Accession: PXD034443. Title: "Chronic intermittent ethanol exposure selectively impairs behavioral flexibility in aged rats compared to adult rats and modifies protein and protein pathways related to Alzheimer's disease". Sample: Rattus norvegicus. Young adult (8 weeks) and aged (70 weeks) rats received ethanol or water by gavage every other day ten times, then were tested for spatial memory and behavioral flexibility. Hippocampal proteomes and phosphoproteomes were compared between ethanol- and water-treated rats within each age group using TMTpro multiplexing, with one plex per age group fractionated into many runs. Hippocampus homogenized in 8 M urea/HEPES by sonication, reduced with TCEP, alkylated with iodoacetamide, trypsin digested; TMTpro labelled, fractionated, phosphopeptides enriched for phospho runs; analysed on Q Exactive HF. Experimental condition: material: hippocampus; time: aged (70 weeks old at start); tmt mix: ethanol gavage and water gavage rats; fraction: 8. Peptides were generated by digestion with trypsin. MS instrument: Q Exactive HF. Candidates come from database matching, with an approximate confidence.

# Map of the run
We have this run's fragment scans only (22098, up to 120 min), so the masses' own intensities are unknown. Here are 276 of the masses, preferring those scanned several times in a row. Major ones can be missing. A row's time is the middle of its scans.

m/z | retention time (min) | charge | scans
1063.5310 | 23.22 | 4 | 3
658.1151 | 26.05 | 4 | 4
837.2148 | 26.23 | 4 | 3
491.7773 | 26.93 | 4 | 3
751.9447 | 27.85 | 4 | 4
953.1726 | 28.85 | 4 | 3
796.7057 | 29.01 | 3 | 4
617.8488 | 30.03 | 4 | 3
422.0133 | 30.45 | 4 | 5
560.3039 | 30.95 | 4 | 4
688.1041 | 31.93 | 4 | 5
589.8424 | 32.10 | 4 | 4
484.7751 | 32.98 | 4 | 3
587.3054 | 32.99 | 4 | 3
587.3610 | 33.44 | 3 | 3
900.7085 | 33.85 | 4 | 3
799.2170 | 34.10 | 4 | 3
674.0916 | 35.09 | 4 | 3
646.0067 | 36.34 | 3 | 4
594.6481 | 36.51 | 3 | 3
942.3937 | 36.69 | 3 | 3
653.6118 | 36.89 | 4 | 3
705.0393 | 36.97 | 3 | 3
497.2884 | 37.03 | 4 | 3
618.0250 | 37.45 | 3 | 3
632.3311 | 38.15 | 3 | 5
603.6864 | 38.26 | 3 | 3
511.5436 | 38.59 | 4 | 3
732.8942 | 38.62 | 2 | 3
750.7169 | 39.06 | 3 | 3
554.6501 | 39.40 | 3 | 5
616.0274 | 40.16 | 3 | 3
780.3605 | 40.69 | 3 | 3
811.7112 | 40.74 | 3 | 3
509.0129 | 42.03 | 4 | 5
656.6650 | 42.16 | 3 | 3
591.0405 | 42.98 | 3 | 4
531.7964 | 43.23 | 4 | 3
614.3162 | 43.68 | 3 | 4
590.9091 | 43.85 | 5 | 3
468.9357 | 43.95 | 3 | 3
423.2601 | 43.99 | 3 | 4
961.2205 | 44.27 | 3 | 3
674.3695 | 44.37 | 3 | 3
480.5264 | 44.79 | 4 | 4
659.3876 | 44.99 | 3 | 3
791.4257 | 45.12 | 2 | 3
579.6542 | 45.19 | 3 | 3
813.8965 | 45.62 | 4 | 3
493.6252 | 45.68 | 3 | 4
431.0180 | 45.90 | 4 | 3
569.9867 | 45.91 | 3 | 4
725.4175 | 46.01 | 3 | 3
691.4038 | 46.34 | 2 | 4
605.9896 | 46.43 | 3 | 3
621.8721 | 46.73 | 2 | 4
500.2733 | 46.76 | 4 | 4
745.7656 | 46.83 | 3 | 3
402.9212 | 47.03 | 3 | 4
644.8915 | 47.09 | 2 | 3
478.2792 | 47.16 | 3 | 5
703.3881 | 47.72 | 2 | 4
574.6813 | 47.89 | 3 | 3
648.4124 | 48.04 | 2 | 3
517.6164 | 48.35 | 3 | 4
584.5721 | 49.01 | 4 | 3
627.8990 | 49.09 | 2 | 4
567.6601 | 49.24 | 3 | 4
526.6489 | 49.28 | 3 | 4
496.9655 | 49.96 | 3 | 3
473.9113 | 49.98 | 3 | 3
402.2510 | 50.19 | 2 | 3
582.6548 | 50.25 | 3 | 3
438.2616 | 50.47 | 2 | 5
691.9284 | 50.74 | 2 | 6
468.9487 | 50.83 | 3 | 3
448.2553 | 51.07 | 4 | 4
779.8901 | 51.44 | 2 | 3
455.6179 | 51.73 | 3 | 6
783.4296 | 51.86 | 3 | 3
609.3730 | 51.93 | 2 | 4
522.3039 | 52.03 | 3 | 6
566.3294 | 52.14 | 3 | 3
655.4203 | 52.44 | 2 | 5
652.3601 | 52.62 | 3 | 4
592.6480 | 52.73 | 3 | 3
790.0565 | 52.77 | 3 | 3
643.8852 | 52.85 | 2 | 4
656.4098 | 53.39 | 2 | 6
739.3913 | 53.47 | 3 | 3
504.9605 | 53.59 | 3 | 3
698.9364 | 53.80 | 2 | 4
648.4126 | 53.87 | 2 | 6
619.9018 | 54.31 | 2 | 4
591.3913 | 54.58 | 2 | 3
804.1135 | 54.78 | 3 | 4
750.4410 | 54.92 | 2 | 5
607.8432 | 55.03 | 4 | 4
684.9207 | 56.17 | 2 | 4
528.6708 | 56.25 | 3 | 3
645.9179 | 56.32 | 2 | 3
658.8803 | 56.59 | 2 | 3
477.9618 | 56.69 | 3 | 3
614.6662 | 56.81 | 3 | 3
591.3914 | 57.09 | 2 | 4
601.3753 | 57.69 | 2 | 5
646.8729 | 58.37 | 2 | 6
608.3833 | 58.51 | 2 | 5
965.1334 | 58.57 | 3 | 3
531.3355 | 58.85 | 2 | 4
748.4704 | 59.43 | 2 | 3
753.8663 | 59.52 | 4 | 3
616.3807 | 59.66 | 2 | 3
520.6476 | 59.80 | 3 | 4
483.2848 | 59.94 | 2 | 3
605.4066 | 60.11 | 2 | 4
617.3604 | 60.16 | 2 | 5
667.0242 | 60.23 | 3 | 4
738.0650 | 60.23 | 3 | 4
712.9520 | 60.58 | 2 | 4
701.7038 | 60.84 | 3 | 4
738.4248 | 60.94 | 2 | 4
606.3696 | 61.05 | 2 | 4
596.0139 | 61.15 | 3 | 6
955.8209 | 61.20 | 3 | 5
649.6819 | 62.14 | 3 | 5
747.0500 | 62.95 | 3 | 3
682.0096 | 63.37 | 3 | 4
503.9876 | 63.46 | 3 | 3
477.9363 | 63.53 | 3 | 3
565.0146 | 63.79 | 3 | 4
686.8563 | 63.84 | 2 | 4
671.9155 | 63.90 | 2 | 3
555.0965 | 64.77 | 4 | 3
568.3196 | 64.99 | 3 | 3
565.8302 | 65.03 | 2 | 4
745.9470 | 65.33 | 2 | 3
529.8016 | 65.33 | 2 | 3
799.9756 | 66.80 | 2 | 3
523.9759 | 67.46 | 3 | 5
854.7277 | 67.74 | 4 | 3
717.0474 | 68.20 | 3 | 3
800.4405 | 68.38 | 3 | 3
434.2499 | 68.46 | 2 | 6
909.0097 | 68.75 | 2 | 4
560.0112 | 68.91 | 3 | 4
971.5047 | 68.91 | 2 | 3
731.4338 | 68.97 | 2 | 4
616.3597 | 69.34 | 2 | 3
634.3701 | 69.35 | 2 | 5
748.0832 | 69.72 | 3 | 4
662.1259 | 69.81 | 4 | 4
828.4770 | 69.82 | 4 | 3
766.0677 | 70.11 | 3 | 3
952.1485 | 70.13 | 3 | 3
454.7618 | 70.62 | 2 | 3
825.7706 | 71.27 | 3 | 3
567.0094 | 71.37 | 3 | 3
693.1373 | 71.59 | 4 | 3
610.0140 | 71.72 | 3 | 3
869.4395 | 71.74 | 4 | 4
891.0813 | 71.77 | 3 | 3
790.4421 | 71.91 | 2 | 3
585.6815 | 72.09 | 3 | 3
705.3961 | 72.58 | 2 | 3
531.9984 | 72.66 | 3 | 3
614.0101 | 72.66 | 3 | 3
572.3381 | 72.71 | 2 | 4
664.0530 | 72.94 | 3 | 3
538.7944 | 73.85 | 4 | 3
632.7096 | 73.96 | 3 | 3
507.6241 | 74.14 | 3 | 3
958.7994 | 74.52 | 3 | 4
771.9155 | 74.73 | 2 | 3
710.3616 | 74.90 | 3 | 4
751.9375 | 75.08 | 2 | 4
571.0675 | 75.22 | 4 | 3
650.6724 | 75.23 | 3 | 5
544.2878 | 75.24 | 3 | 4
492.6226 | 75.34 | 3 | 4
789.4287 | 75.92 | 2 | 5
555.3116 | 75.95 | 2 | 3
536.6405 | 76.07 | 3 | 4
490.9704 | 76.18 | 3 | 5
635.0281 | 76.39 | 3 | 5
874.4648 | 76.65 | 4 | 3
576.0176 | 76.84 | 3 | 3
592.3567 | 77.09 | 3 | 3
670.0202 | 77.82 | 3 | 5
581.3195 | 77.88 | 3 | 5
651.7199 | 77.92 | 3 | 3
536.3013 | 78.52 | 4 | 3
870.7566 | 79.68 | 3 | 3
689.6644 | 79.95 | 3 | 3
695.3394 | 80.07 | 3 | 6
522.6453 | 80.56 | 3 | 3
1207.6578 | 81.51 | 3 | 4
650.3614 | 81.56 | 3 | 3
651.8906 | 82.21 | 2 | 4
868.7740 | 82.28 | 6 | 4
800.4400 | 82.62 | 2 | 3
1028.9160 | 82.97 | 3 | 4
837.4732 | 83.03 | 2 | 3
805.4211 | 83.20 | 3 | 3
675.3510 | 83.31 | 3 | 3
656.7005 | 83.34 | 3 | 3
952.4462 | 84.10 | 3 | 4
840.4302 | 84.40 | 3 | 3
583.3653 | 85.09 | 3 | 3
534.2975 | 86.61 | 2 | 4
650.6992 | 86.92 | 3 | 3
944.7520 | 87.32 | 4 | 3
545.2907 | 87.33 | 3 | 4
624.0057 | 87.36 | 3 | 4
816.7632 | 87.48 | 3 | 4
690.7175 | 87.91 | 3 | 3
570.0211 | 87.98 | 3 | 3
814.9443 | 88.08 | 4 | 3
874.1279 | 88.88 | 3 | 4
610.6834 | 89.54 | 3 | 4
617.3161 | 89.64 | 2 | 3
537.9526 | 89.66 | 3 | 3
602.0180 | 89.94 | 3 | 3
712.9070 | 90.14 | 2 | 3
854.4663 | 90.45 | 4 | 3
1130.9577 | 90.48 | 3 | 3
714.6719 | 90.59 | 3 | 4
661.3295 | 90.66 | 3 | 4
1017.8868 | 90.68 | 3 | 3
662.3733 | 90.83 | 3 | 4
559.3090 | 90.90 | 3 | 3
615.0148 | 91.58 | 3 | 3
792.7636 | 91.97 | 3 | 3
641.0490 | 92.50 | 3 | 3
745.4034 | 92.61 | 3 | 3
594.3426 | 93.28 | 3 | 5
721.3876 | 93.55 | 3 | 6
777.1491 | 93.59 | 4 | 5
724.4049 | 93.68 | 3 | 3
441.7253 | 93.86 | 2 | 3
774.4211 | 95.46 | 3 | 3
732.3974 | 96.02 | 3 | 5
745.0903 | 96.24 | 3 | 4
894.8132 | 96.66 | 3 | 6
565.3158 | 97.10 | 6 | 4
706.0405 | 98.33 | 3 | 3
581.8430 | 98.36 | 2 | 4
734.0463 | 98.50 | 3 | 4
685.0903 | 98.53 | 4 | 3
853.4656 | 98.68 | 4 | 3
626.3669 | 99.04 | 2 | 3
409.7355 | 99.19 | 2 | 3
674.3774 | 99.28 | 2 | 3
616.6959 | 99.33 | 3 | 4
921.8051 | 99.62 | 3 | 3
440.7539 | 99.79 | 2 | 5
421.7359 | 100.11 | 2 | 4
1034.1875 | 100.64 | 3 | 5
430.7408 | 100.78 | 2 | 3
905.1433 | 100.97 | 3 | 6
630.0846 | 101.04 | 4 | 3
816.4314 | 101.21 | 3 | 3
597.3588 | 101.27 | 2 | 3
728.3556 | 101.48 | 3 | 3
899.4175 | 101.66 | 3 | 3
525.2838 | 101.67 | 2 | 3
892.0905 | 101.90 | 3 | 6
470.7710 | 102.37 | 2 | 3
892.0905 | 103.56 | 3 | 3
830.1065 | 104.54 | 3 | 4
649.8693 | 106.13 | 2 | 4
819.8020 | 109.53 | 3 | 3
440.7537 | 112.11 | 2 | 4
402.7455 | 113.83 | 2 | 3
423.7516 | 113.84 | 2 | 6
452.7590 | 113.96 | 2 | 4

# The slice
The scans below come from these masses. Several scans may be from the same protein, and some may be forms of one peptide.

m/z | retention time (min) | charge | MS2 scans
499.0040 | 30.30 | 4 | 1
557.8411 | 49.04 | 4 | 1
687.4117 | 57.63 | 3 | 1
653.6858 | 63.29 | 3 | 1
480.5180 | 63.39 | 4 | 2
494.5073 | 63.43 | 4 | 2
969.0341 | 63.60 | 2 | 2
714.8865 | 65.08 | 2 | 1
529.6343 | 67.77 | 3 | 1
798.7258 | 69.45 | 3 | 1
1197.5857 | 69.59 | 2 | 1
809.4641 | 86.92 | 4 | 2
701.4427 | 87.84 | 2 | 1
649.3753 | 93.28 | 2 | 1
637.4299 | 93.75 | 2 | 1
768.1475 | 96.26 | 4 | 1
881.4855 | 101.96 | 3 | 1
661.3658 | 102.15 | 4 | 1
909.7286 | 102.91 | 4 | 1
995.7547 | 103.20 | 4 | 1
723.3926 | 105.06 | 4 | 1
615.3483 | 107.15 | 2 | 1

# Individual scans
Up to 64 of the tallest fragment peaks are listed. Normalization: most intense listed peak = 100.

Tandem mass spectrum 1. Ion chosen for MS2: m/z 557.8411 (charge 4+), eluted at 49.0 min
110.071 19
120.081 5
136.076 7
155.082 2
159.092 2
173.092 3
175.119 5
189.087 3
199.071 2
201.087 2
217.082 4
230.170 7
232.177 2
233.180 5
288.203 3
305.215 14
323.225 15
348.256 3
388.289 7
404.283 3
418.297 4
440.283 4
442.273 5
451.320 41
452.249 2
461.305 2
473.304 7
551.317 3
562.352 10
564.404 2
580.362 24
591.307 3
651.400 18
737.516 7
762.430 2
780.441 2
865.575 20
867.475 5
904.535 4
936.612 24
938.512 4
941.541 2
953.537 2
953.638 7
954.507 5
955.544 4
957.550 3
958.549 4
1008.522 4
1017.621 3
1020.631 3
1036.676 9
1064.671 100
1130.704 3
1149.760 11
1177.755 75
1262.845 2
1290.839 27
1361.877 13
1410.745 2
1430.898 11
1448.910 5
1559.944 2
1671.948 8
Top hit: [TMTpro]-K[TMTpro]QAQILASEAEK[TMTpro]
Confidence: 99%
Source protein: Stomatin-like protein 2, mitochondrial (Stoml2, Q4FZT0)
Ions assigned: y1 = 451.320 | y2 = 580.362 | y3 = 651.400 | y4 = 780.441 | y5 = 867.475 | y6 = 938.512 | b1 = 737.516 | b2 = 865.575 | b3 = 936.612 | b4 = 1064.671 | b5 = 1177.755 | b6 = 1290.839 | b7 = 1361.877 | b8 = 1448.910 | y2-H2O = 562.352 | y4-H2O = 762.430 | b8-H2O = 1430.898 | b9-H2O = 1559.944 | a4 = 1036.676 | a5 = 1149.760 | a6 = 1262.845 | internal EA-CO = 173.092 | internal SE-CO = 189.087 | internal SE-H2O = 199.071 | internal EA = 201.087 | internal SE = 217.082 | whole tag = 305.215

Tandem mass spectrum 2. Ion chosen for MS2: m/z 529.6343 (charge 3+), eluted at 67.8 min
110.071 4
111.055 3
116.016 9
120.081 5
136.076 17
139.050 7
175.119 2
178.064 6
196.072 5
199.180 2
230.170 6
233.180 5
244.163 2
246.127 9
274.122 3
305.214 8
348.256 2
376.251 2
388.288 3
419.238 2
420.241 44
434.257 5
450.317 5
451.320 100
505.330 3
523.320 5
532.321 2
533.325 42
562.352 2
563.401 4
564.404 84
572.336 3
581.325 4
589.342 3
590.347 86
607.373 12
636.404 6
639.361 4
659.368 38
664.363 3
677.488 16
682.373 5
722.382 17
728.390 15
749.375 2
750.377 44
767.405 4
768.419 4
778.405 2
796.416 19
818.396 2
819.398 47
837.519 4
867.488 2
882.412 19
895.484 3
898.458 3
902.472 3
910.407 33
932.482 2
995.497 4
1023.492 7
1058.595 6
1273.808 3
Top hit: [TMTpro]-DLGC[Carbamidomethyl]C[Carbamidomethyl]LLK[TMTpro]
Confidence: 99%
Source protein: Sphingomyelin phosphodiesterase 2 (Smpd2, Q9ET64)
Ions assigned: y1 = 451.320 | y2 = 564.404 | y3 = 677.488 | y4 = 837.519 | b1 = 420.241 | b2 = 533.325 | b3 = 590.347 | b4 = 750.377 | b5 = 910.407 | b6 = 1023.492 | b3-H2O = 572.336 | a2 = 505.330 | a3 = 562.352 | a4 = 722.382 | a5 = 882.412 | a6 = 995.497 | internal C[Carbamidomethyl]L-CO = 246.127 | internal C[Carbamidomethyl]L = 274.122 | whole tag = 305.214

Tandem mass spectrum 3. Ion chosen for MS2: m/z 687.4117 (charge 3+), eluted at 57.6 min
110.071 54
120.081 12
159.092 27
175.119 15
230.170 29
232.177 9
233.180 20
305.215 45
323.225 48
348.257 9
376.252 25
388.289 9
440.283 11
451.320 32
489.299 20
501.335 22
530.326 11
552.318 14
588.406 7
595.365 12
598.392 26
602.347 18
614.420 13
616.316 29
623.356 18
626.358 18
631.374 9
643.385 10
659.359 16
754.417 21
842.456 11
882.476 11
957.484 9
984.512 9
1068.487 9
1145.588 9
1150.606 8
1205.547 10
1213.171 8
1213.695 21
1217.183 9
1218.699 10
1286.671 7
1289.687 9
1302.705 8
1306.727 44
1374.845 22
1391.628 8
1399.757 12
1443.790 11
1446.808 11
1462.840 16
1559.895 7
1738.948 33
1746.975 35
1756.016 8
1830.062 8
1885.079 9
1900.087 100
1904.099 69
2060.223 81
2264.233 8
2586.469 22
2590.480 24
Top hit: [TMTpro]-PVLGK[TMTpro]DEDFK[TMTpro]
Confidence: 85%
Alternatives: other 15%
Source protein: Bifunctional glutamate/proline--tRNA ligase (Eprs1, A0A8I6GJ92)
Ions assigned: y1 = 451.320 | y2 = 598.392 | y4 = 842.456 | y5 = 957.484 | y7 = 1446.808 | y8 = 1559.895 | b2 = 501.335 | b3 = 614.420 | b8 = 1462.840 | p = 2060.223 | immonium F = 120.081 | whole tag = 305.215

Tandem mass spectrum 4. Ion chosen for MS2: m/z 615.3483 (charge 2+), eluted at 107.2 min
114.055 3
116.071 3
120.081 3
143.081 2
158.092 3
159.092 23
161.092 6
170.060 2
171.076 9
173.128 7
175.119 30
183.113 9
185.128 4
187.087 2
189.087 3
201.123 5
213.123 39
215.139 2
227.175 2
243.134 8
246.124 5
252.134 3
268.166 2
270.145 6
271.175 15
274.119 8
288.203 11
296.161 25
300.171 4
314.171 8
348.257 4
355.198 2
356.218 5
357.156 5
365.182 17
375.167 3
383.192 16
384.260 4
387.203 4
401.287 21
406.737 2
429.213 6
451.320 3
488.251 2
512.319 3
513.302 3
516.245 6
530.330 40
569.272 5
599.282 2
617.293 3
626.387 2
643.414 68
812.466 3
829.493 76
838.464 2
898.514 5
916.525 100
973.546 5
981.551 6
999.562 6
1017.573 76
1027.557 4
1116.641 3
Top hit: [Acetyl]-AVTSWLEILR
Confidence: 99%
Source protein: Protein DPCD (Dpcd, Q6AYM4)
Ions assigned: y1 = 175.119 | y2 = 288.203 | y3 = 401.287 | y4 = 530.330 | y5 = 643.414 | y6 = 829.493 | y7 = 916.525 | y8 = 1017.573 | y9 = 1116.641 | b1 = 114.055 | b2 = 213.123 | b3 = 314.171 | y1-NH3 = 158.092 | y2-NH3 = 271.175 | y3-NH3 = 384.260 | y4-H2O = 512.319 | y4-NH3 = 513.302 | y5-NH3 = 626.387 | y6-NH3 = 812.466 | y6-NH3++ = 406.737 | y7-H2O = 898.514 | y8-H2O = 999.562 | b3-H2O = 296.161 | b4-H2O = 383.192 | b5-H2O = 569.272 | a2 = 185.128 | internal TS-CO = 161.092 | internal TS-H2O = 171.076 | internal VT-CO = 173.128 | internal VT-H2O = 183.113 | internal TS = 189.087 | internal VT = 201.123 | internal LE-CO = 215.139 | internal IL = 227.175 | internal LE = 243.134 | internal SW-CO = 246.124 | internal SW = 274.119 | internal WL = 300.171 | internal LEI = 356.218 | internal TSW-H2O = 357.156 | internal TSW = 375.167 | internal SWL = 387.203 | internal WLE = 429.213 | internal TSWL = 488.251 | internal SWLE = 516.245 | immonium W = 159.092

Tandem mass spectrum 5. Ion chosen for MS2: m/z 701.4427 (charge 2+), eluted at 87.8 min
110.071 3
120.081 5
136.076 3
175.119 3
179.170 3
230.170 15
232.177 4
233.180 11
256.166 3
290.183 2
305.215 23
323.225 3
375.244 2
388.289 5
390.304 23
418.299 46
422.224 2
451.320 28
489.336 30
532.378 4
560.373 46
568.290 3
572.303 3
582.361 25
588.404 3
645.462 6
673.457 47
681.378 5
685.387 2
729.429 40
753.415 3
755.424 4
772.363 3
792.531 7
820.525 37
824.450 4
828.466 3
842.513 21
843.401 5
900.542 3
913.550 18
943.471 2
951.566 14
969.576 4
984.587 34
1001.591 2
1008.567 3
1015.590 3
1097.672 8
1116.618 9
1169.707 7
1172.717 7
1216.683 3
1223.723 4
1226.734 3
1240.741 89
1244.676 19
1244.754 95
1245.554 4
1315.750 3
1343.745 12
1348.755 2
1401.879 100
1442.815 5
Top hit: [TMTpro]-IAALFMK[TMTpro]
Confidence: 99%
Source protein: RUN and TBC1 domain containing 2 (Predicted) (Rutbc2_predicted, A6J237)
Ions assigned: y1 = 451.320 | y2 = 582.361 | y3 = 729.429 | y4 = 842.513 | y5 = 913.550 | y6 = 984.587 | b1 = 418.299 | b2 = 489.336 | b3 = 560.373 | b4 = 673.457 | b5 = 820.525 | b6 = 951.566 | a1 = 390.304 | a3 = 532.378 | a4 = 645.462 | a5 = 792.531 | p = 1401.879 | internal AAL = 256.166 | immonium F = 120.081 | whole tag = 305.215

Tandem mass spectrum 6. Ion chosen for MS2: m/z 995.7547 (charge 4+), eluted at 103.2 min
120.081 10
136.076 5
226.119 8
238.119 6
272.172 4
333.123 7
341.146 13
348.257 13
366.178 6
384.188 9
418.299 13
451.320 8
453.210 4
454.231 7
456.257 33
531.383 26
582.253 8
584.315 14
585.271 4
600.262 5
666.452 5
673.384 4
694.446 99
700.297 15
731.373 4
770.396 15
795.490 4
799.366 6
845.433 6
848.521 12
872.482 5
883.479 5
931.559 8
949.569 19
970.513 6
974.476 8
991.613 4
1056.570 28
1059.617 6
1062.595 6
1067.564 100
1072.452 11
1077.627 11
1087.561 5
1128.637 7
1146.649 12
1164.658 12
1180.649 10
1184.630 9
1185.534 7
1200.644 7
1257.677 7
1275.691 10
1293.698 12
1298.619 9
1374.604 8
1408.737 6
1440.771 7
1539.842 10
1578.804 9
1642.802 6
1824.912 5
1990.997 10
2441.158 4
Top hit: [TMTpro]-IIYPGTQSEFVPQDLMDVSM[Oxidation]NNLPSLWQPSPR
Confidence: 90%
Alternatives: [TMTpro]-IIYPGTQSEFVPQDLM[Oxidation]DVSMNNLPSLWQPSPR 10%
The site of the modification is ambiguous.
Source protein: RUN and TBC1 domain containing 2 (Predicted) (Rutbc2_predicted, A6J237)
Ions assigned for the first candidate: y2 = 272.172 | y4 = 456.257 | y5 = 584.315 | y6 = 770.396 | y7 = 883.479 | y8 = 970.513 | y9 = 1067.564 | y10 = 1180.649 | y12 = 1408.737 | y14 = 1642.802 | y21 = 2441.158 | b1 = 418.299 | b2 = 531.383 | b3 = 694.446 | b5 = 848.521 | b6 = 949.569 | b7 = 1077.627 | b8 = 1164.658 | b9 = 1293.698 | b10 = 1440.771 | b11 = 1539.842 | y14-CH4SO = 1578.804 | b6-H2O = 931.559 | b7-H2O = 1059.617 | b8-H2O = 1146.649 | b9-H2O = 1275.691 | a3 = 666.452 | internal PQ = 226.119 | internal PQD = 341.146 | internal PGTQ = 384.188 | internal PQDL = 454.231 | internal PQDLM = 585.271 | internal PGTQSE = 600.262 | internal PQDLMD = 700.297 | immonium F = 120.081 | immonium Y = 136.076

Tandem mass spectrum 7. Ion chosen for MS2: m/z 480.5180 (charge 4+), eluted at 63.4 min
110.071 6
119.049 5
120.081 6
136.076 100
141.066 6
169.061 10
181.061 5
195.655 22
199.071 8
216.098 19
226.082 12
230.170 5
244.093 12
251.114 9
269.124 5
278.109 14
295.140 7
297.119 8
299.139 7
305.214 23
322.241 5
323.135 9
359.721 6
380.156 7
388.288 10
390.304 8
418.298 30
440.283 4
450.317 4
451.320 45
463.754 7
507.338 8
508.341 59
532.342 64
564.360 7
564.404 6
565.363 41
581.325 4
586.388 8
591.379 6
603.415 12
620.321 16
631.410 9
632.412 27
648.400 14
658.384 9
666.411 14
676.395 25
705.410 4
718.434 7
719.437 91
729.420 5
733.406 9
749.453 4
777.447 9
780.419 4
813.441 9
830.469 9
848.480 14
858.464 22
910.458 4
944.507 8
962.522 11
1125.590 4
Top hit: [TMTpro]-INVYYNEAT[Dehydrated]GGK[TMTpro]
Confidence: 55%
Alternatives: [TMTpro]-INVYYNE[Dehydrated]ATGGK[TMTpro] 30%; other 15%
The site of the modification is ambiguous.
Source protein: Tubulin beta-4B chain (Tubb4b, Q6P9T8)
Ions assigned for the first candidate: y1 = 451.320 | y2 = 508.341 | y3 = 565.363 | y4 = 648.400 | y5 = 719.437 | y6 = 848.480 | y7 = 962.522 | y8 = 1125.590 | b1 = 418.298 | b2 = 532.342 | b3 = 631.410 | y6-H2O = 830.469 | y7-H2O = 944.507 | b4-NH3 = 777.447 | a1 = 390.304 | a3 = 603.415 | internal T[Dehydrated]G = 141.066 | internal NE-CO = 216.098 | internal NE-H2O = 226.082 | internal NE = 244.093 | internal AT[Dehydrated]GG = 269.124 | immonium Y = 136.076 | whole tag = 305.214

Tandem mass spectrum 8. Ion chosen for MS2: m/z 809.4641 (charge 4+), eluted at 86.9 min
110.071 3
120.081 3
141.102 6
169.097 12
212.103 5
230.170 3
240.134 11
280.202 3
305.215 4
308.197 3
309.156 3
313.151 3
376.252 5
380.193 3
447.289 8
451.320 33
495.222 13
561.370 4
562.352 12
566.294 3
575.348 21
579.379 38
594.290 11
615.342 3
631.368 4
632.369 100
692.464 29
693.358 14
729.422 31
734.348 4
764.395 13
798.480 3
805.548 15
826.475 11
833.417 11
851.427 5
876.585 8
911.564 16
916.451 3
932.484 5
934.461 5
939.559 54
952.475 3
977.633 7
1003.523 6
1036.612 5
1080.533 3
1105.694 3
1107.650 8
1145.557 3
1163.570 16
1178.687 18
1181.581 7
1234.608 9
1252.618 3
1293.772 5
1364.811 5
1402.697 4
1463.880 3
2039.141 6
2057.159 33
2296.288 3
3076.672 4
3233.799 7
Top hit: [TMTpro]-AAQGPPLPAAPPNADVVASTQTALLQK[TMTpro]
Confidence: 99%
Source protein: Mammary tumor virus receptor 2, isoform CRA_a (Znrd2, A6HZ96)
Ions assigned: y1 = 451.320 | y2 = 579.379 | y3 = 692.464 | y4 = 805.548 | y5 = 876.585 | y6 = 977.633 | y7 = 1105.694 | y9 = 1293.772 | y10 = 1364.811 | y11 = 1463.880 | y17 = 2057.159 | y20 = 2296.288 | b1 = 376.252 | b2 = 447.289 | b3 = 575.348 | b4 = 632.369 | b5 = 729.422 | b6 = 826.475 | b7 = 939.559 | b8 = 1036.612 | b9 = 1107.650 | b10 = 1178.687 | y2-H2O = 561.370 | y2-NH3 = 562.352 | y17-H2O = 2039.141 | b4-NH3 = 615.342 | a6 = 798.480 | a7 = 911.564 | internal PA-CO = 141.102 | internal PA = 169.097 | internal PN = 212.103 | internal PAA = 240.134 | internal PPL = 308.197 | internal PPN = 309.156 | internal QGPP = 380.193 | internal PPNAD = 495.222 | internal PPNADV = 594.290 | whole tag = 305.215

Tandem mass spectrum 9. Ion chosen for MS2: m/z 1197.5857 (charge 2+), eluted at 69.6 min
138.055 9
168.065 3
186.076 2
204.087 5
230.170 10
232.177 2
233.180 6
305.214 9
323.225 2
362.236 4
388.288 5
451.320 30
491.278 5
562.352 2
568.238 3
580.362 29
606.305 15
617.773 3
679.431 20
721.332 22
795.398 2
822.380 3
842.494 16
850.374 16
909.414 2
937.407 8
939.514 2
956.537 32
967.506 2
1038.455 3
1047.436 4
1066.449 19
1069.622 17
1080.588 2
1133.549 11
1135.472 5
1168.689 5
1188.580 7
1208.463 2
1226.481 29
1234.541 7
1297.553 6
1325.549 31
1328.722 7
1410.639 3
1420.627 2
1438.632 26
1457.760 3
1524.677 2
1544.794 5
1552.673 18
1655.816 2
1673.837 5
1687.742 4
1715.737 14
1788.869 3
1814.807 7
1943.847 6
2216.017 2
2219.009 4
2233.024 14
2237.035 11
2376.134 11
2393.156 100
Top hit: [TMTpro]-GEDDESEC[Carbamidomethyl]VINYVEK[TMTpro]
Confidence: 99%
Source protein: Cytosolic 10-formyltetrahydrofolate dehydrogenase (Aldh1l1, P28037)
Ions assigned: y1 = 451.320 | y2 = 580.362 | y3 = 679.431 | y4 = 842.494 | y5 = 956.537 | y6 = 1069.622 | y7 = 1168.689 | y8 = 1328.722 | y9 = 1457.760 | y10 = 1544.794 | y11 = 1673.837 | y12 = 1788.869 | b1 = 362.236 | b2 = 491.278 | b3 = 606.305 | b4 = 721.332 | b5 = 850.374 | b6 = 937.407 | b7 = 1066.449 | b8 = 1226.481 | b9 = 1325.549 | b10 = 1438.632 | b11 = 1552.673 | b12 = 1715.737 | b13 = 1814.807 | b14 = 1943.847 | y2-H2O = 562.352 | y5-NH3 = 939.514 | y11-H2O = 1655.816 | b8-H2O = 1208.463 | b10-H2O = 1420.627 | a5 = 822.380 | a6 = 909.414 | a7 = 1038.455 | a9 = 1297.553 | a10 = 1410.639 | a11 = 1524.677 | a12 = 1687.742 | p-H2O++ = 1188.580 | whole tag = 305.214

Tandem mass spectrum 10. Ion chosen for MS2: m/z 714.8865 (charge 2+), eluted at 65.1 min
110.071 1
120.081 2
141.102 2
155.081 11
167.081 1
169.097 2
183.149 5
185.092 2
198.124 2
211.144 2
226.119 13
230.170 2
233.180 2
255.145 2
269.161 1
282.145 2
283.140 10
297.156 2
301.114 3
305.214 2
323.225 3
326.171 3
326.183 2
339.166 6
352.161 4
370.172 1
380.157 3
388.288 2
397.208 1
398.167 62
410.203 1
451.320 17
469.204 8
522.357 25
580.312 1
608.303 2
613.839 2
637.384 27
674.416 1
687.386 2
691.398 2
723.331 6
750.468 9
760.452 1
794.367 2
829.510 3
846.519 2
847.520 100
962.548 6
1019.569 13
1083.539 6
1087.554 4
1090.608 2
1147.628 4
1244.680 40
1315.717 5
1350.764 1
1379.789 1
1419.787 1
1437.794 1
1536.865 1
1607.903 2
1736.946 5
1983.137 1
Top hit: [Acetyl]-AAPGAGDPLDAK[TMTpro]
Confidence: 99%
Source protein: Cytochrome c oxidase assembly factor 3 (Coa3, A6HJA1)
Ions assigned: y1 = 451.320 | y2 = 522.357 | y3 = 637.384 | y4 = 750.468 | y5 = 847.520 | y6 = 962.548 | y7 = 1019.569 | y8 = 1090.608 | y9 = 1147.628 | y10 = 1244.680 | y11 = 1315.717 | b2 = 185.092 | b3 = 282.145 | b4 = 339.166 | b5 = 410.203 | y5-H2O = 829.510 | y10-H2O++ = 613.839 | b2-H2O = 167.081 | internal AP-CO = 141.102 | internal PG = 155.081 | internal AP = 169.097 | internal PL-CO = 183.149 | internal PL = 211.144 | internal APG = 226.119 | internal PGAG = 283.140 | internal APGA = 297.156 | internal GAGD = 301.114 | internal DPL = 326.171 | internal PLDA = 397.208 | internal PGAGD = 398.167 | whole tag = 305.214

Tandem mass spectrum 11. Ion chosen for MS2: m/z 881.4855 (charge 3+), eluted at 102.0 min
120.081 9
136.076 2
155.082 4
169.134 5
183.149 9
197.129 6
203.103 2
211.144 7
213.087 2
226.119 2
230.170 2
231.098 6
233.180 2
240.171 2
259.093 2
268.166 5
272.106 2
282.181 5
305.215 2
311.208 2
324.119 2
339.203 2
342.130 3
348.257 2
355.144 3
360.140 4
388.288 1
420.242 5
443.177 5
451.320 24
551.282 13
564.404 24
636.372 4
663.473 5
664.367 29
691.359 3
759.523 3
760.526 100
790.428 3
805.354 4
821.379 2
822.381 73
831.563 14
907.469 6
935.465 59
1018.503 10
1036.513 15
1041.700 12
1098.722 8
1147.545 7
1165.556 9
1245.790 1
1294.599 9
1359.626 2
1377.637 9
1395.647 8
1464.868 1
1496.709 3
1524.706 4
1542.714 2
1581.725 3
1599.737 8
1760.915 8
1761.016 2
Top hit: [TMTpro]-DMLC[Carbamidomethyl]ITEETFGPLAPVIK[TMTpro]
Confidence: 99%
Source protein: a variant or close relative of Succinate-semialdehyde dehydrogenase, mitochondrial (Aldh5a1, P51650)
Ions assigned: y1 = 451.320 | y2 = 564.404 | y3 = 663.473 | y4 = 760.526 | y5 = 831.563 | y7 = 1041.700 | y8 = 1098.722 | y9 = 1245.790 | b1 = 420.242 | b2 = 551.282 | b3 = 664.367 | a3 = 636.372 | internal GP = 155.082 | internal PV-CO = 169.134 | internal PL-CO = 183.149 | internal PV = 197.129 | internal TE-CO = 203.103 | internal PL = 211.144 | internal TE-H2O = 213.087 | internal TE = 231.098 | internal EE = 259.093 | internal GPL = 268.166 | internal PLA = 282.181 | internal GPLA = 339.203 | internal TEE-H2O = 342.130 | internal TEE = 360.140 | immonium F = 120.081 | whole tag = 305.215

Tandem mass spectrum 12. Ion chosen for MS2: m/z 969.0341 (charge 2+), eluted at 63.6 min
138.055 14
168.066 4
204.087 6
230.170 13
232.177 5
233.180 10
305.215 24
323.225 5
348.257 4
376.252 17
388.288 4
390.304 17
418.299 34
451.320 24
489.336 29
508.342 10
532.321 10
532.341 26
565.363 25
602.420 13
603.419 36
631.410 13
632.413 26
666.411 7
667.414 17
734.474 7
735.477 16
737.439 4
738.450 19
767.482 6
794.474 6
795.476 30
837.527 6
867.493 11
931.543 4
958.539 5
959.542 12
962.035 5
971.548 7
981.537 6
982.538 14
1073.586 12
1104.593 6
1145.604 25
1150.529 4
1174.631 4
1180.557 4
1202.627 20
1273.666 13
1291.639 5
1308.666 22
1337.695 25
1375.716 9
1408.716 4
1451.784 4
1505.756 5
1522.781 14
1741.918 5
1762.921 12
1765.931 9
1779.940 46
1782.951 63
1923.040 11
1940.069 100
Top hit: [TMTpro]-INVYYNEATGGK[TMTpro]
Confidence: 99%
Source protein: Tubulin beta-4B chain (Tubb4b, Q6P9T8)
Ions assigned: y1 = 451.320 | y2 = 508.342 | y3 = 565.363 | y4 = 666.411 | b1 = 418.299 | b2 = 532.341 | b3 = 631.410 | b4 = 794.474 | a1 = 390.304 | a3 = 603.419 | whole tag = 305.215

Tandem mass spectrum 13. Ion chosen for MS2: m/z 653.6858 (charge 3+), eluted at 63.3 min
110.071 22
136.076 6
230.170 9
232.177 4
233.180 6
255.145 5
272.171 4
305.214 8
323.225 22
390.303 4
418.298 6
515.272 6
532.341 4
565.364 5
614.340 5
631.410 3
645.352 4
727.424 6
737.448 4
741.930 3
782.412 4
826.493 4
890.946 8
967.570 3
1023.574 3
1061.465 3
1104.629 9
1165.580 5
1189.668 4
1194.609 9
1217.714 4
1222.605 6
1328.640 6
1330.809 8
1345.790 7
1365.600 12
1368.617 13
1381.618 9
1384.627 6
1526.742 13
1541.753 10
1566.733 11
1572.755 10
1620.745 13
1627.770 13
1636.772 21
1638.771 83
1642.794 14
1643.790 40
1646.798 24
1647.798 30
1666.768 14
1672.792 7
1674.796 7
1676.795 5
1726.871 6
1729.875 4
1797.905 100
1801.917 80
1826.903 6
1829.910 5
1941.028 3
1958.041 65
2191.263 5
Top hit: [TMTpro]-INVYYNEATGGK[TMTpro] with a sodium ion in place of a proton (+21.982 Da) (unlocalised)
Confidence: 40%
Alternatives: other 60%
Source protein: Tubulin beta-4B chain (Tubb4b, Q6P9T8), if the peptide is right
Ions assigned: y3 = 565.364 | y5 = 737.448 | y8 = 1165.580 | y9 = 1328.640 | y11 = 1541.753 | b1 = 418.298 | b2 = 532.341 | b3 = 631.410 | b7 = 1222.605 | a1 = 390.303 | a7 = 1194.609 | immonium Y = 136.076 | whole tag = 305.214

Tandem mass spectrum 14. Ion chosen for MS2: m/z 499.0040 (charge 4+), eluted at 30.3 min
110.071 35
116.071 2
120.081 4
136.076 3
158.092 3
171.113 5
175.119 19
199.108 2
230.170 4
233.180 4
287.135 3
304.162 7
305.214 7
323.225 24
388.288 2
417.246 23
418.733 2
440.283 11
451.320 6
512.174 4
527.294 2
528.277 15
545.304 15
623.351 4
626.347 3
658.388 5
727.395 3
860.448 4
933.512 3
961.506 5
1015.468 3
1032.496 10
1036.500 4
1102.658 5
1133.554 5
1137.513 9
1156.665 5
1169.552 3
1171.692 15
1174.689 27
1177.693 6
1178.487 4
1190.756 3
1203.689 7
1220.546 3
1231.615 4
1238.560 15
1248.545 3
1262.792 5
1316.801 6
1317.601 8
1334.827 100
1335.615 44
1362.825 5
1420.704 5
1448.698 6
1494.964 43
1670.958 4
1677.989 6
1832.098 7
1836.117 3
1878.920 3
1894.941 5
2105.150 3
Top hit: [TMTpro]-PTGTYHGDSDLQLER
Confidence: 99%
Source protein: Tubulin beta-4B chain (Tubb4b, Q6P9T8)
Ions assigned: y1 = 175.119 | y2 = 304.162 | y3 = 417.246 | y4 = 545.304 | y5 = 658.388 | y7 = 860.448 | y9 = 1032.496 | y10 = 1169.552 | b6 = 961.506 | b8 = 1133.554 | b10 = 1335.615 | b11 = 1448.698 | y1-NH3 = 158.092 | y2-NH3 = 287.135 | y4-H2O = 527.294 | y4-NH3 = 528.277 | y9-NH3 = 1015.468 | b10-H2O = 1317.601 | a6 = 933.512 | a11 = 1420.704 | immonium H = 110.071 | immonium Y = 136.076 | whole tag = 305.214

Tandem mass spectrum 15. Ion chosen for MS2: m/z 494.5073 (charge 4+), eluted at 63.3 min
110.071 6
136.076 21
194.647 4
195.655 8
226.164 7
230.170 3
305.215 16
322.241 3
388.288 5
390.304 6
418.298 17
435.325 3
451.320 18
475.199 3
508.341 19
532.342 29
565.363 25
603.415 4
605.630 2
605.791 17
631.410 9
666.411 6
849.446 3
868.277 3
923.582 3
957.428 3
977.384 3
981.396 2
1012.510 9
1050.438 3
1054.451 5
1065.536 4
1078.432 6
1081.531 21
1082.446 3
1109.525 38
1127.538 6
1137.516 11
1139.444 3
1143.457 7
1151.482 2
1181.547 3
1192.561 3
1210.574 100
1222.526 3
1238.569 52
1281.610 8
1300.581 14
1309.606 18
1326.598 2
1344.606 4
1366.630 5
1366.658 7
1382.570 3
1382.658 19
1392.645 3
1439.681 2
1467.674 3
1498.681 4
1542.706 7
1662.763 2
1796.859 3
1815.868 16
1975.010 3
Against scan 12, this peptide measures about 37.95 Da heavier. Shared peaks include that scan's b1, b2, b3, y1, y2, y3 and y4.
Top hit: [TMTpro]-INVYYNEATGGK[TMTpro] and a calcium ion in place of two protons (+37.947 Da), position not fixed by the fragments
Confidence: 90%
Source protein: Tubulin beta-4B chain (Tubb4b, Q6P9T8)
Ions assigned: y1 = 451.320 | y1++ = 226.164 | y2 = 508.341 | y3 = 565.363 | y4 = 666.411 | y8 = 1181.547 | y9 = 1344.606 | b1 = 418.298 | b2 = 532.342 | b3 = 631.410 | b7 = 1238.569 | b8 = 1309.606 | b10 = 1467.674 | y9-H2O = 1326.598 | b9-H2O = 1392.645 | a1 = 390.304 | a3 = 603.415 | a7 = 1210.574 | a8 = 1281.610 | a10 = 1439.681 | p = 1975.010 | immonium Y = 136.076 | whole tag = 305.215

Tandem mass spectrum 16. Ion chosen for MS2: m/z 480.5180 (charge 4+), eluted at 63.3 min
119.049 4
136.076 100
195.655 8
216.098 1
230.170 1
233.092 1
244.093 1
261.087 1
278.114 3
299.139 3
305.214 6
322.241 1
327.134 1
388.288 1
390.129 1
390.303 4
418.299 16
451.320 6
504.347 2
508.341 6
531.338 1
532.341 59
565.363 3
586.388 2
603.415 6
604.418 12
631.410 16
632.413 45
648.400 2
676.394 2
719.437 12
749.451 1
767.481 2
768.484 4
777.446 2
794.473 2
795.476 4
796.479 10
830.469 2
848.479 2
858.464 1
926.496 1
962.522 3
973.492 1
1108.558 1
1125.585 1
Against scan 12, the neutral mass is about 18.01 Da lighter. Shared peaks include that scan's b1, b2, b3, b4, y1, y2 and y3. Shifted by that mass: scan 12's y4 to 648.400.
Top hit: [TMTpro]-INVYYNEAT[Dehydrated]GGK[TMTpro]
Confidence: 85%
Alternatives: other 15%
Source protein: Tubulin beta-4B chain (Tubb4b, Q6P9T8)
Ions assigned: y1 = 451.320 | y2 = 508.341 | y3 = 565.363 | y4 = 648.400 | y5 = 719.437 | y6 = 848.479 | y7 = 962.522 | y8 = 1125.585 | b1 = 418.299 | b2 = 532.341 | b3 = 631.410 | b4 = 794.473 | y6-H2O = 830.469 | y8-NH3 = 1108.558 | b4-NH3 = 777.446 | a1 = 390.303 | a2 = 504.347 | a3 = 603.415 | internal NE-CO = 216.098 | internal NE = 244.093 | internal YN = 278.114 | internal YY-CO = 299.139 | internal YY = 327.134 | immonium Y = 136.076 | whole tag = 305.214

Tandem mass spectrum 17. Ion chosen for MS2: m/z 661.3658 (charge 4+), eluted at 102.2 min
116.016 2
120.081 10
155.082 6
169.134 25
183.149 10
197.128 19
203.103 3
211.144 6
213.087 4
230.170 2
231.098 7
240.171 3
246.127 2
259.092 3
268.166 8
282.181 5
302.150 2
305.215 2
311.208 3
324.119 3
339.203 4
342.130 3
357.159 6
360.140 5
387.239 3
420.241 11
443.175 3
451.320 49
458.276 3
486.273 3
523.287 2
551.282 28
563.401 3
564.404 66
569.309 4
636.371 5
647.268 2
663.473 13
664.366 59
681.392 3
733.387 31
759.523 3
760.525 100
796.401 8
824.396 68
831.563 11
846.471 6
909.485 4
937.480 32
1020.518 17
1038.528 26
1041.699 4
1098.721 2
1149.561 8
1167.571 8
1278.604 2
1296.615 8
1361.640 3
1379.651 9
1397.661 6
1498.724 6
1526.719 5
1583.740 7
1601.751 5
The same neutral mass as scan 11, at another charge and at about the same time. Recurring here: scan 11's b3, y1, y2, y3, y4, y5, y7 and y8.
Top hit: [TMTpro]-DMLC[Carbamidomethyl]ITEETFGPLAPVIK[TMTpro]
Confidence: 99%
Source protein: a variant or close relative of Succinate-semialdehyde dehydrogenase, mitochondrial (Aldh5a1, P51650)
Ions assigned: y1 = 451.320 | y2 = 564.404 | y3 = 663.473 | y4 = 760.525 | y5 = 831.563 | y7 = 1041.699 | y8 = 1098.721 | b1 = 420.241 | b2 = 551.282 | b3 = 664.366 | b4 = 824.396 | b5 = 937.480 | b6 = 1038.528 | b7 = 1167.571 | b8 = 1296.615 | b9 = 1397.661 | b11 = 1601.751 | b6-H2O = 1020.518 | b7-H2O = 1149.561 | b8-H2O = 1278.604 | b9-H2O = 1379.651 | b10-H2O = 1526.719 | b11-H2O = 1583.740 | a2 = 523.287 | a3 = 636.371 | a4 = 796.401 | a5 = 909.485 | internal GP = 155.082 | internal PV-CO = 169.134 | internal PL-CO = 183.149 | internal PV = 197.128 | internal TE-CO = 203.103 | internal PL = 211.144 | internal TE-H2O = 213.087 | internal TE = 231.098 | internal EE = 259.092 | internal GPL = 268.166 | internal PLA = 282.181 | internal FGP = 302.150 | internal GPLA = 339.203 | internal TEE-H2O = 342.130 | internal TEE = 360.140 | immonium F = 120.081 | whole tag = 305.215

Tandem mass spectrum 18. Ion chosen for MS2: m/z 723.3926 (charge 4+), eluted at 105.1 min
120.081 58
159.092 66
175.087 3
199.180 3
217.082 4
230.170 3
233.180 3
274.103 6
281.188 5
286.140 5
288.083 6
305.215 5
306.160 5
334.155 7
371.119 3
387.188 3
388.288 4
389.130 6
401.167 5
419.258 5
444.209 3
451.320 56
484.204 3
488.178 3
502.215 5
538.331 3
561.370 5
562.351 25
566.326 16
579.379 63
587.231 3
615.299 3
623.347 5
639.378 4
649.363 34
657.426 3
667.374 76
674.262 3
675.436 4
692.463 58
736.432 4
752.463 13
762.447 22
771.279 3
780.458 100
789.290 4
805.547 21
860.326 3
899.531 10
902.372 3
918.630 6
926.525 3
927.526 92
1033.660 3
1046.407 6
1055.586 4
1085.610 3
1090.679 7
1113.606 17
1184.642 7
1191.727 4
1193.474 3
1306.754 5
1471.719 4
Top hit: [TMTpro]-GGFTIFWADDGLDTGDLLLQK[TMTpro]
Confidence: 99%
Source protein: Cytosolic 10-formyltetrahydrofolate dehydrogenase (Aldh1l1, P28037)
Ions assigned: y1 = 451.320 | y2 = 579.379 | y3 = 692.463 | y4 = 805.547 | y5 = 918.630 | y6 = 1033.660 | y7 = 1090.679 | y8 = 1191.727 | y9 = 1306.754 | b2 = 419.258 | b3 = 566.326 | b4 = 667.374 | b5 = 780.458 | b6 = 927.526 | b7 = 1113.606 | b8 = 1184.642 | b11 = 1471.719 | y2-H2O = 561.370 | y2-NH3 = 562.351 | y3-NH3 = 675.436 | b4-H2O = 649.363 | b5-H2O = 762.447 | a3 = 538.331 | a4 = 639.378 | a5 = 752.463 | a6 = 899.531 | a7 = 1085.610 | internal DT = 217.082 | internal DTG = 274.103 | internal DGL = 286.140 | internal DDG = 288.083 | internal FW-CO = 306.160 | internal FW = 334.155 | internal GLDT = 387.188 | internal DTGD = 389.130 | internal DDGL = 401.167 | internal WADD = 488.178 | immonium F = 120.081 | immonium W = 159.092 | whole tag = 305.215

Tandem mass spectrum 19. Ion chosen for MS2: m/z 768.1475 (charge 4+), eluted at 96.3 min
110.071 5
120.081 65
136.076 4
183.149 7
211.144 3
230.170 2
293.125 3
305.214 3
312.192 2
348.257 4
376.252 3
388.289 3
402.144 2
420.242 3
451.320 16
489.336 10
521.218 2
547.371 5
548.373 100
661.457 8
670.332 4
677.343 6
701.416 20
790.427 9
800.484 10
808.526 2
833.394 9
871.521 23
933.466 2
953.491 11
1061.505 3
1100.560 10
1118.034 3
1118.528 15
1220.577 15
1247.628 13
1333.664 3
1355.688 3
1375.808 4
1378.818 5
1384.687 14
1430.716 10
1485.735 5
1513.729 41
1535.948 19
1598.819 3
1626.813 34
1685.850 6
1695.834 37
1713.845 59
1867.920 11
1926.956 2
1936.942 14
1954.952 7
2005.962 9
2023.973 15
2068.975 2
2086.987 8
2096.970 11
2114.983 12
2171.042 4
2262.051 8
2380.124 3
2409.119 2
Top hit: [TMTpro]-DQELYFFHELSPGSC[Carbamidomethyl]FFLPK[TMTpro]
Confidence: 99%
Source protein: Threonine--tRNA ligase 1, cytoplasmic (Tars1, Q5XHY5)
Ions assigned: y1 = 451.320 | y2 = 548.373 | y3 = 661.457 | y4 = 808.526 | b1 = 420.242 | b3 = 677.343 | b4 = 790.427 | b5 = 953.491 | b6 = 1100.560 | b7 = 1247.628 | b8 = 1384.687 | b9 = 1513.729 | b10 = 1626.813 | b11 = 1713.845 | b13 = 1867.920 | b14 = 1954.952 | b15 = 2114.983 | b16 = 2262.051 | b17 = 2409.119 | b11-H2O = 1695.834 | b14-H2O = 1936.942 | b15-H2O = 2096.970 | a9 = 1485.735 | a10 = 1598.819 | a11 = 1685.850 | a14 = 1926.956 | a15 = 2086.987 | internal LP-CO = 183.149 | internal LP = 211.144 | internal PGSC[Carbamidomethyl] = 402.144 | immonium H = 110.071 | immonium F = 120.081 | immonium Y = 136.076 | whole tag = 305.214

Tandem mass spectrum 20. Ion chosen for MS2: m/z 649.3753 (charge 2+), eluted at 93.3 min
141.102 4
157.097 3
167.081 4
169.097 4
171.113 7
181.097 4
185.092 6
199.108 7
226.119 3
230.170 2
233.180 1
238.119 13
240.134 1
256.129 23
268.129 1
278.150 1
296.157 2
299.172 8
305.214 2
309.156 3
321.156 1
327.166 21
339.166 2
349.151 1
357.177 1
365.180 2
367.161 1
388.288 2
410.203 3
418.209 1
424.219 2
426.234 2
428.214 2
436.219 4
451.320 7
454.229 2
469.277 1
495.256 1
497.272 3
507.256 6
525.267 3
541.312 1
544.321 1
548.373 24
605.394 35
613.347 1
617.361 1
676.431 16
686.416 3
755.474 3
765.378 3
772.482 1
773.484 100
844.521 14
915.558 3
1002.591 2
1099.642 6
Top hit: [TMTpro]-M[Oxidation]SPGGPK[TMTpro]
Confidence: 30%
Alternatives: other 70%
Source protein: HAUS augmin like complex subunit 6 (Haus6, A0A0G2K4Y6), if the peptide is right
Ions assigned: y1 = 451.320 | y2 = 548.373 | y3 = 605.394 | whole tag = 305.214

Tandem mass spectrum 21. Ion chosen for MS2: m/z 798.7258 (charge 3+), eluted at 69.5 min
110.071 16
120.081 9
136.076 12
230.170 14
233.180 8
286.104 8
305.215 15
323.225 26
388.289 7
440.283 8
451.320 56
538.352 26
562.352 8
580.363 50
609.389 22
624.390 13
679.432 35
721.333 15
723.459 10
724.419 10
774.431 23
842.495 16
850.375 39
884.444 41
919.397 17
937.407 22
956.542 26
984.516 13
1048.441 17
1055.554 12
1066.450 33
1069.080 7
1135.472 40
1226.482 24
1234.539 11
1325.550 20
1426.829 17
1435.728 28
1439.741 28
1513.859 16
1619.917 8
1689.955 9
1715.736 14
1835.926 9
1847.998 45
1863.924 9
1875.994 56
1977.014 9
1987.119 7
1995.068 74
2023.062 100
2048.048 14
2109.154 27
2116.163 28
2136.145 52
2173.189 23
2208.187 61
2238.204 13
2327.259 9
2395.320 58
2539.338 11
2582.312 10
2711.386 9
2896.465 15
Same neutral mass as scan 9, in a different charge state and at about the same time. Shared peaks include scan 9's b8, b9, b12, y1, y2, y3, y4 and y5.
Top hit: [TMTpro]-GEDDESEC[Carbamidomethyl]VINYVEK[TMTpro]
Confidence: 99%
Source protein: Cytosolic 10-formyltetrahydrofolate dehydrogenase (Aldh1l1, P28037)
Ions assigned: y1 = 451.320 | y2 = 580.363 | y3 = 679.432 | y4 = 842.495 | y5 = 956.542 | b4 = 721.333 | b5 = 850.375 | b6 = 937.407 | b7 = 1066.450 | b8 = 1226.482 | b9 = 1325.550 | b12 = 1715.736 | y2-H2O = 562.352 | y9-H2O = 1439.741 | b6-H2O = 919.397 | b7-H2O = 1048.441 | immonium Y = 136.076 | whole tag = 305.215

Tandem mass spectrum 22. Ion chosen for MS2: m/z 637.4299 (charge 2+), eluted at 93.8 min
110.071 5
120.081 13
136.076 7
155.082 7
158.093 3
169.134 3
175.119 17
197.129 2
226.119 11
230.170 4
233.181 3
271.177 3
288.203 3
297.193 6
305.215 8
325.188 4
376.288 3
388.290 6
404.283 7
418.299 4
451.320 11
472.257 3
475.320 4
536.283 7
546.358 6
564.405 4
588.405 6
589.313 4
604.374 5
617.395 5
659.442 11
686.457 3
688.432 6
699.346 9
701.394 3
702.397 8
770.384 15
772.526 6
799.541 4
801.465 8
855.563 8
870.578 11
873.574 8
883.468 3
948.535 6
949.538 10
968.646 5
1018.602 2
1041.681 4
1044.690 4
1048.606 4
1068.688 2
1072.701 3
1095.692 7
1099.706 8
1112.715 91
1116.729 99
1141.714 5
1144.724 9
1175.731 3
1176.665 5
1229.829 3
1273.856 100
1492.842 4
Top hit: [TMTpro]-VAIALTLLR
Confidence: 50%
Alternatives: [TMTpro]-VALALTLLR 50%
Mass alone cannot separate the I and L versions.
Source protein: Cytochrome P450 4X1 (Cyp4x1, Q8K4D6) (or a close relative)
Ions assigned for the first candidate: y1 = 175.119 | y2 = 288.203 | y6 = 686.457 | y7 = 799.541 | y8 = 870.578 | b1 = 404.283 | b2 = 475.320 | b3 = 588.405 | b4 = 659.442 | b5 = 772.526 | b6 = 873.574 | y1-NH3 = 158.093 | y2-NH3 = 271.177 | b6-H2O = 855.563 | b7-H2O = 968.646 | a1 = 376.288 | p = 1273.856 | whole tag = 305.215

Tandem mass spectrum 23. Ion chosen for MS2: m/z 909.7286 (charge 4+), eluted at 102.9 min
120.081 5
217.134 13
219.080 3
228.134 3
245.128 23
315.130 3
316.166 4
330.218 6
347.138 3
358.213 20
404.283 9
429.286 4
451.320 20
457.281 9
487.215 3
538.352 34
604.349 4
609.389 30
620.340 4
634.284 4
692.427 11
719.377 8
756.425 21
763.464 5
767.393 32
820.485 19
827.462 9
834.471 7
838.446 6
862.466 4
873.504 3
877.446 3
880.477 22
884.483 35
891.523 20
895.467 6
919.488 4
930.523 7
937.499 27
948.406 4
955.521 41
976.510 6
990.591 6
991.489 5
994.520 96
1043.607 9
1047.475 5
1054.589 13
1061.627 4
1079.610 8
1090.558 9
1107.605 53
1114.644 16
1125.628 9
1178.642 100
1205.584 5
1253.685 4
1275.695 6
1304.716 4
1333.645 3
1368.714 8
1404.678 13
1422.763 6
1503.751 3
Top hit: [TMTpro]-VSM[Oxidation]ELGGLAPFIVFDSANVDQAVAGAM[Oxidation]ASK[TMTpro]
Confidence: 99%
Source protein: Succinate-semialdehyde dehydrogenase, mitochondrial (Aldh5a1, P51650)
Ions assigned: y1 = 451.320 | y2 = 538.352 | y3 = 609.389 | y4 = 756.425 | y5 = 827.462 | y6 = 884.483 | y7 = 955.521 | y8 = 1054.589 | y9 = 1125.628 | y10 = 1253.685 | y11 = 1368.714 | b1 = 404.283 | b4 = 767.393 | b5 = 880.477 | b6 = 937.499 | b7 = 994.520 | b8 = 1107.605 | b9 = 1178.642 | b10 = 1275.695 | b11 = 1422.763 | y4-CH4SO = 692.427 | y5-CH4SO = 763.464 | y6-CH4SO = 820.485 | y7-CH4SO = 891.523 | y8-CH4SO = 990.591 | y9-CH4SO = 1061.627 | y11-CH4SO = 1304.716 | b3-H2O = 620.340 | b5-H2O = 862.466 | b6-CH4SO = 873.504 | b6-H2O = 919.488 | b7-CH4SO = 930.523 | b7-H2O = 976.510 | b8-CH4SO = 1043.607 | b9-CH4SO = 1114.644 | a8 = 1079.610 | internal PF-CO = 217.134 | internal AM[Oxidation] = 219.080 | internal LGG = 228.134 | internal PF = 245.128 | internal DQA = 315.130 | internal APF = 316.166 | internal AGAM[Oxidation] = 347.138 | internal PFI = 358.213 | internal PFIV = 457.281 | internal PFIVF = 604.349 | internal PFIVFD = 719.377 | immonium F = 120.081

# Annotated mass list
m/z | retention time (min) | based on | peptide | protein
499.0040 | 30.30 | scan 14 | [TMTpro]-PTGTYHGDSDLQLER | Tubb4b
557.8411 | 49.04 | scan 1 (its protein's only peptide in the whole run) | [TMTpro]-K[TMTpro]QAQILASEAEK[TMTpro] | Stoml2 (rests on one peptide)
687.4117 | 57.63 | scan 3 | [TMTpro]-PVLGK[TMTpro]DEDFK[TMTpro] | Eprs1
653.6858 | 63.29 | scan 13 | [TMTpro]-INVYYNEATGGK[TMTpro] and a sodium ion in place of a proton (+21.982 Da), position not fixed by the fragments (only a guess) | Tubb4b, if the peptide is right
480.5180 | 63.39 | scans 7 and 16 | [TMTpro]-INVYYNEAT[Dehydrated]GGK[TMTpro] | Tubb4b
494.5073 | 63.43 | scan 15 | [TMTpro]-INVYYNEATGGK[TMTpro] with a calcium ion in place of two protons (+37.947 Da) (unlocalised) | Tubb4b
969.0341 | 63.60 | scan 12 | [TMTpro]-INVYYNEATGGK[TMTpro] | Tubb4b
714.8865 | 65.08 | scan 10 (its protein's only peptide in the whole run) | [Acetyl]-AAPGAGDPLDAK[TMTpro] | Coa3 (rests on one peptide)
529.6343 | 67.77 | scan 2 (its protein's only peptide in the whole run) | [TMTpro]-DLGC[Carbamidomethyl]C[Carbamidomethyl]LLK[TMTpro] | Smpd2 (rests on one peptide)
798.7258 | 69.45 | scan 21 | [TMTpro]-GEDDESEC[Carbamidomethyl]VINYVEK[TMTpro] | Aldh1l1
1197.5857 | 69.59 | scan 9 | [TMTpro]-GEDDESEC[Carbamidomethyl]VINYVEK[TMTpro] | Aldh1l1
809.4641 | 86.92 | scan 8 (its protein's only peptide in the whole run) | [TMTpro]-AAQGPPLPAAPPNADVVASTQTALLQK[TMTpro] | Znrd2 (rests on one peptide)
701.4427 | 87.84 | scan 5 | [TMTpro]-IAALFMK[TMTpro] | RUN and TBC1 domain containing 2 (Predicted) (A6J237)
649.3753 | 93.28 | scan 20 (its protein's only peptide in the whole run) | [TMTpro]-M[Oxidation]SPGGPK[TMTpro] (only a guess) | Haus6, if the peptide is right (rests on one peptide)
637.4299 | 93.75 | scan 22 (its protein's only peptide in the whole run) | [TMTpro]-VAIALTLLR (I or L uncertain) | Cyp4x1 (or a close relative) (rests on one peptide)
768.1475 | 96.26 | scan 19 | [TMTpro]-DQELYFFHELSPGSC[Carbamidomethyl]FFLPK[TMTpro] | Tars1
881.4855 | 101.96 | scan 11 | [TMTpro]-DMLC[Carbamidomethyl]ITEETFGPLAPVIK[TMTpro] | a variant or close relative of Aldh5a1
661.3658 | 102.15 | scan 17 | [TMTpro]-DMLC[Carbamidomethyl]ITEETFGPLAPVIK[TMTpro] | a variant or close relative of Aldh5a1
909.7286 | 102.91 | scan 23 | [TMTpro]-VSM[Oxidation]ELGGLAPFIVFDSANVDQAVAGAM[Oxidation]ASK[TMTpro] | Aldh5a1
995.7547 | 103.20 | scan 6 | [TMTpro]-IIYPGTQSEFVPQDLMDVSM[Oxidation]NNLPSLWQPSPR (site uncertain) | RUN and TBC1 domain containing 2 (Predicted) (A6J237)
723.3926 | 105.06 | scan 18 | [TMTpro]-GGFTIFWADDGLDTGDLLLQK[TMTpro] | Aldh1l1
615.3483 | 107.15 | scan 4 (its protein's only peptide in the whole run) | [Acetyl]-AVTSWLEILR | Dpcd (rests on one peptide)

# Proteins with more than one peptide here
- Scans 5 and 6: 2 peptides of RUN and TBC1 domain containing 2 (Predicted) (Rutbc2_predicted, A6J237). These scans cover residues 45-51 and 396-427 of its 923 residues.
- Scans 7, 12, 14, 15 and 16: 2 peptides of Tubulin beta-4B chain (Tubb4b, Q6P9T8). These scans cover residues 32-58 of its 445 residues. Scan 13 may belong here too.
- Scans 9, 18 and 21: 2 peptides of Cytosolic 10-formyltetrahydrofolate dehydrogenase (Aldh1l1, P28037). These scans cover residues 130-150 and 397-411 of its 902 residues.
- Scans 11, 17 and 23: 2 peptides of Succinate-semialdehyde dehydrogenase, mitochondrial (Aldh5a1, P51650) or of its close relatives.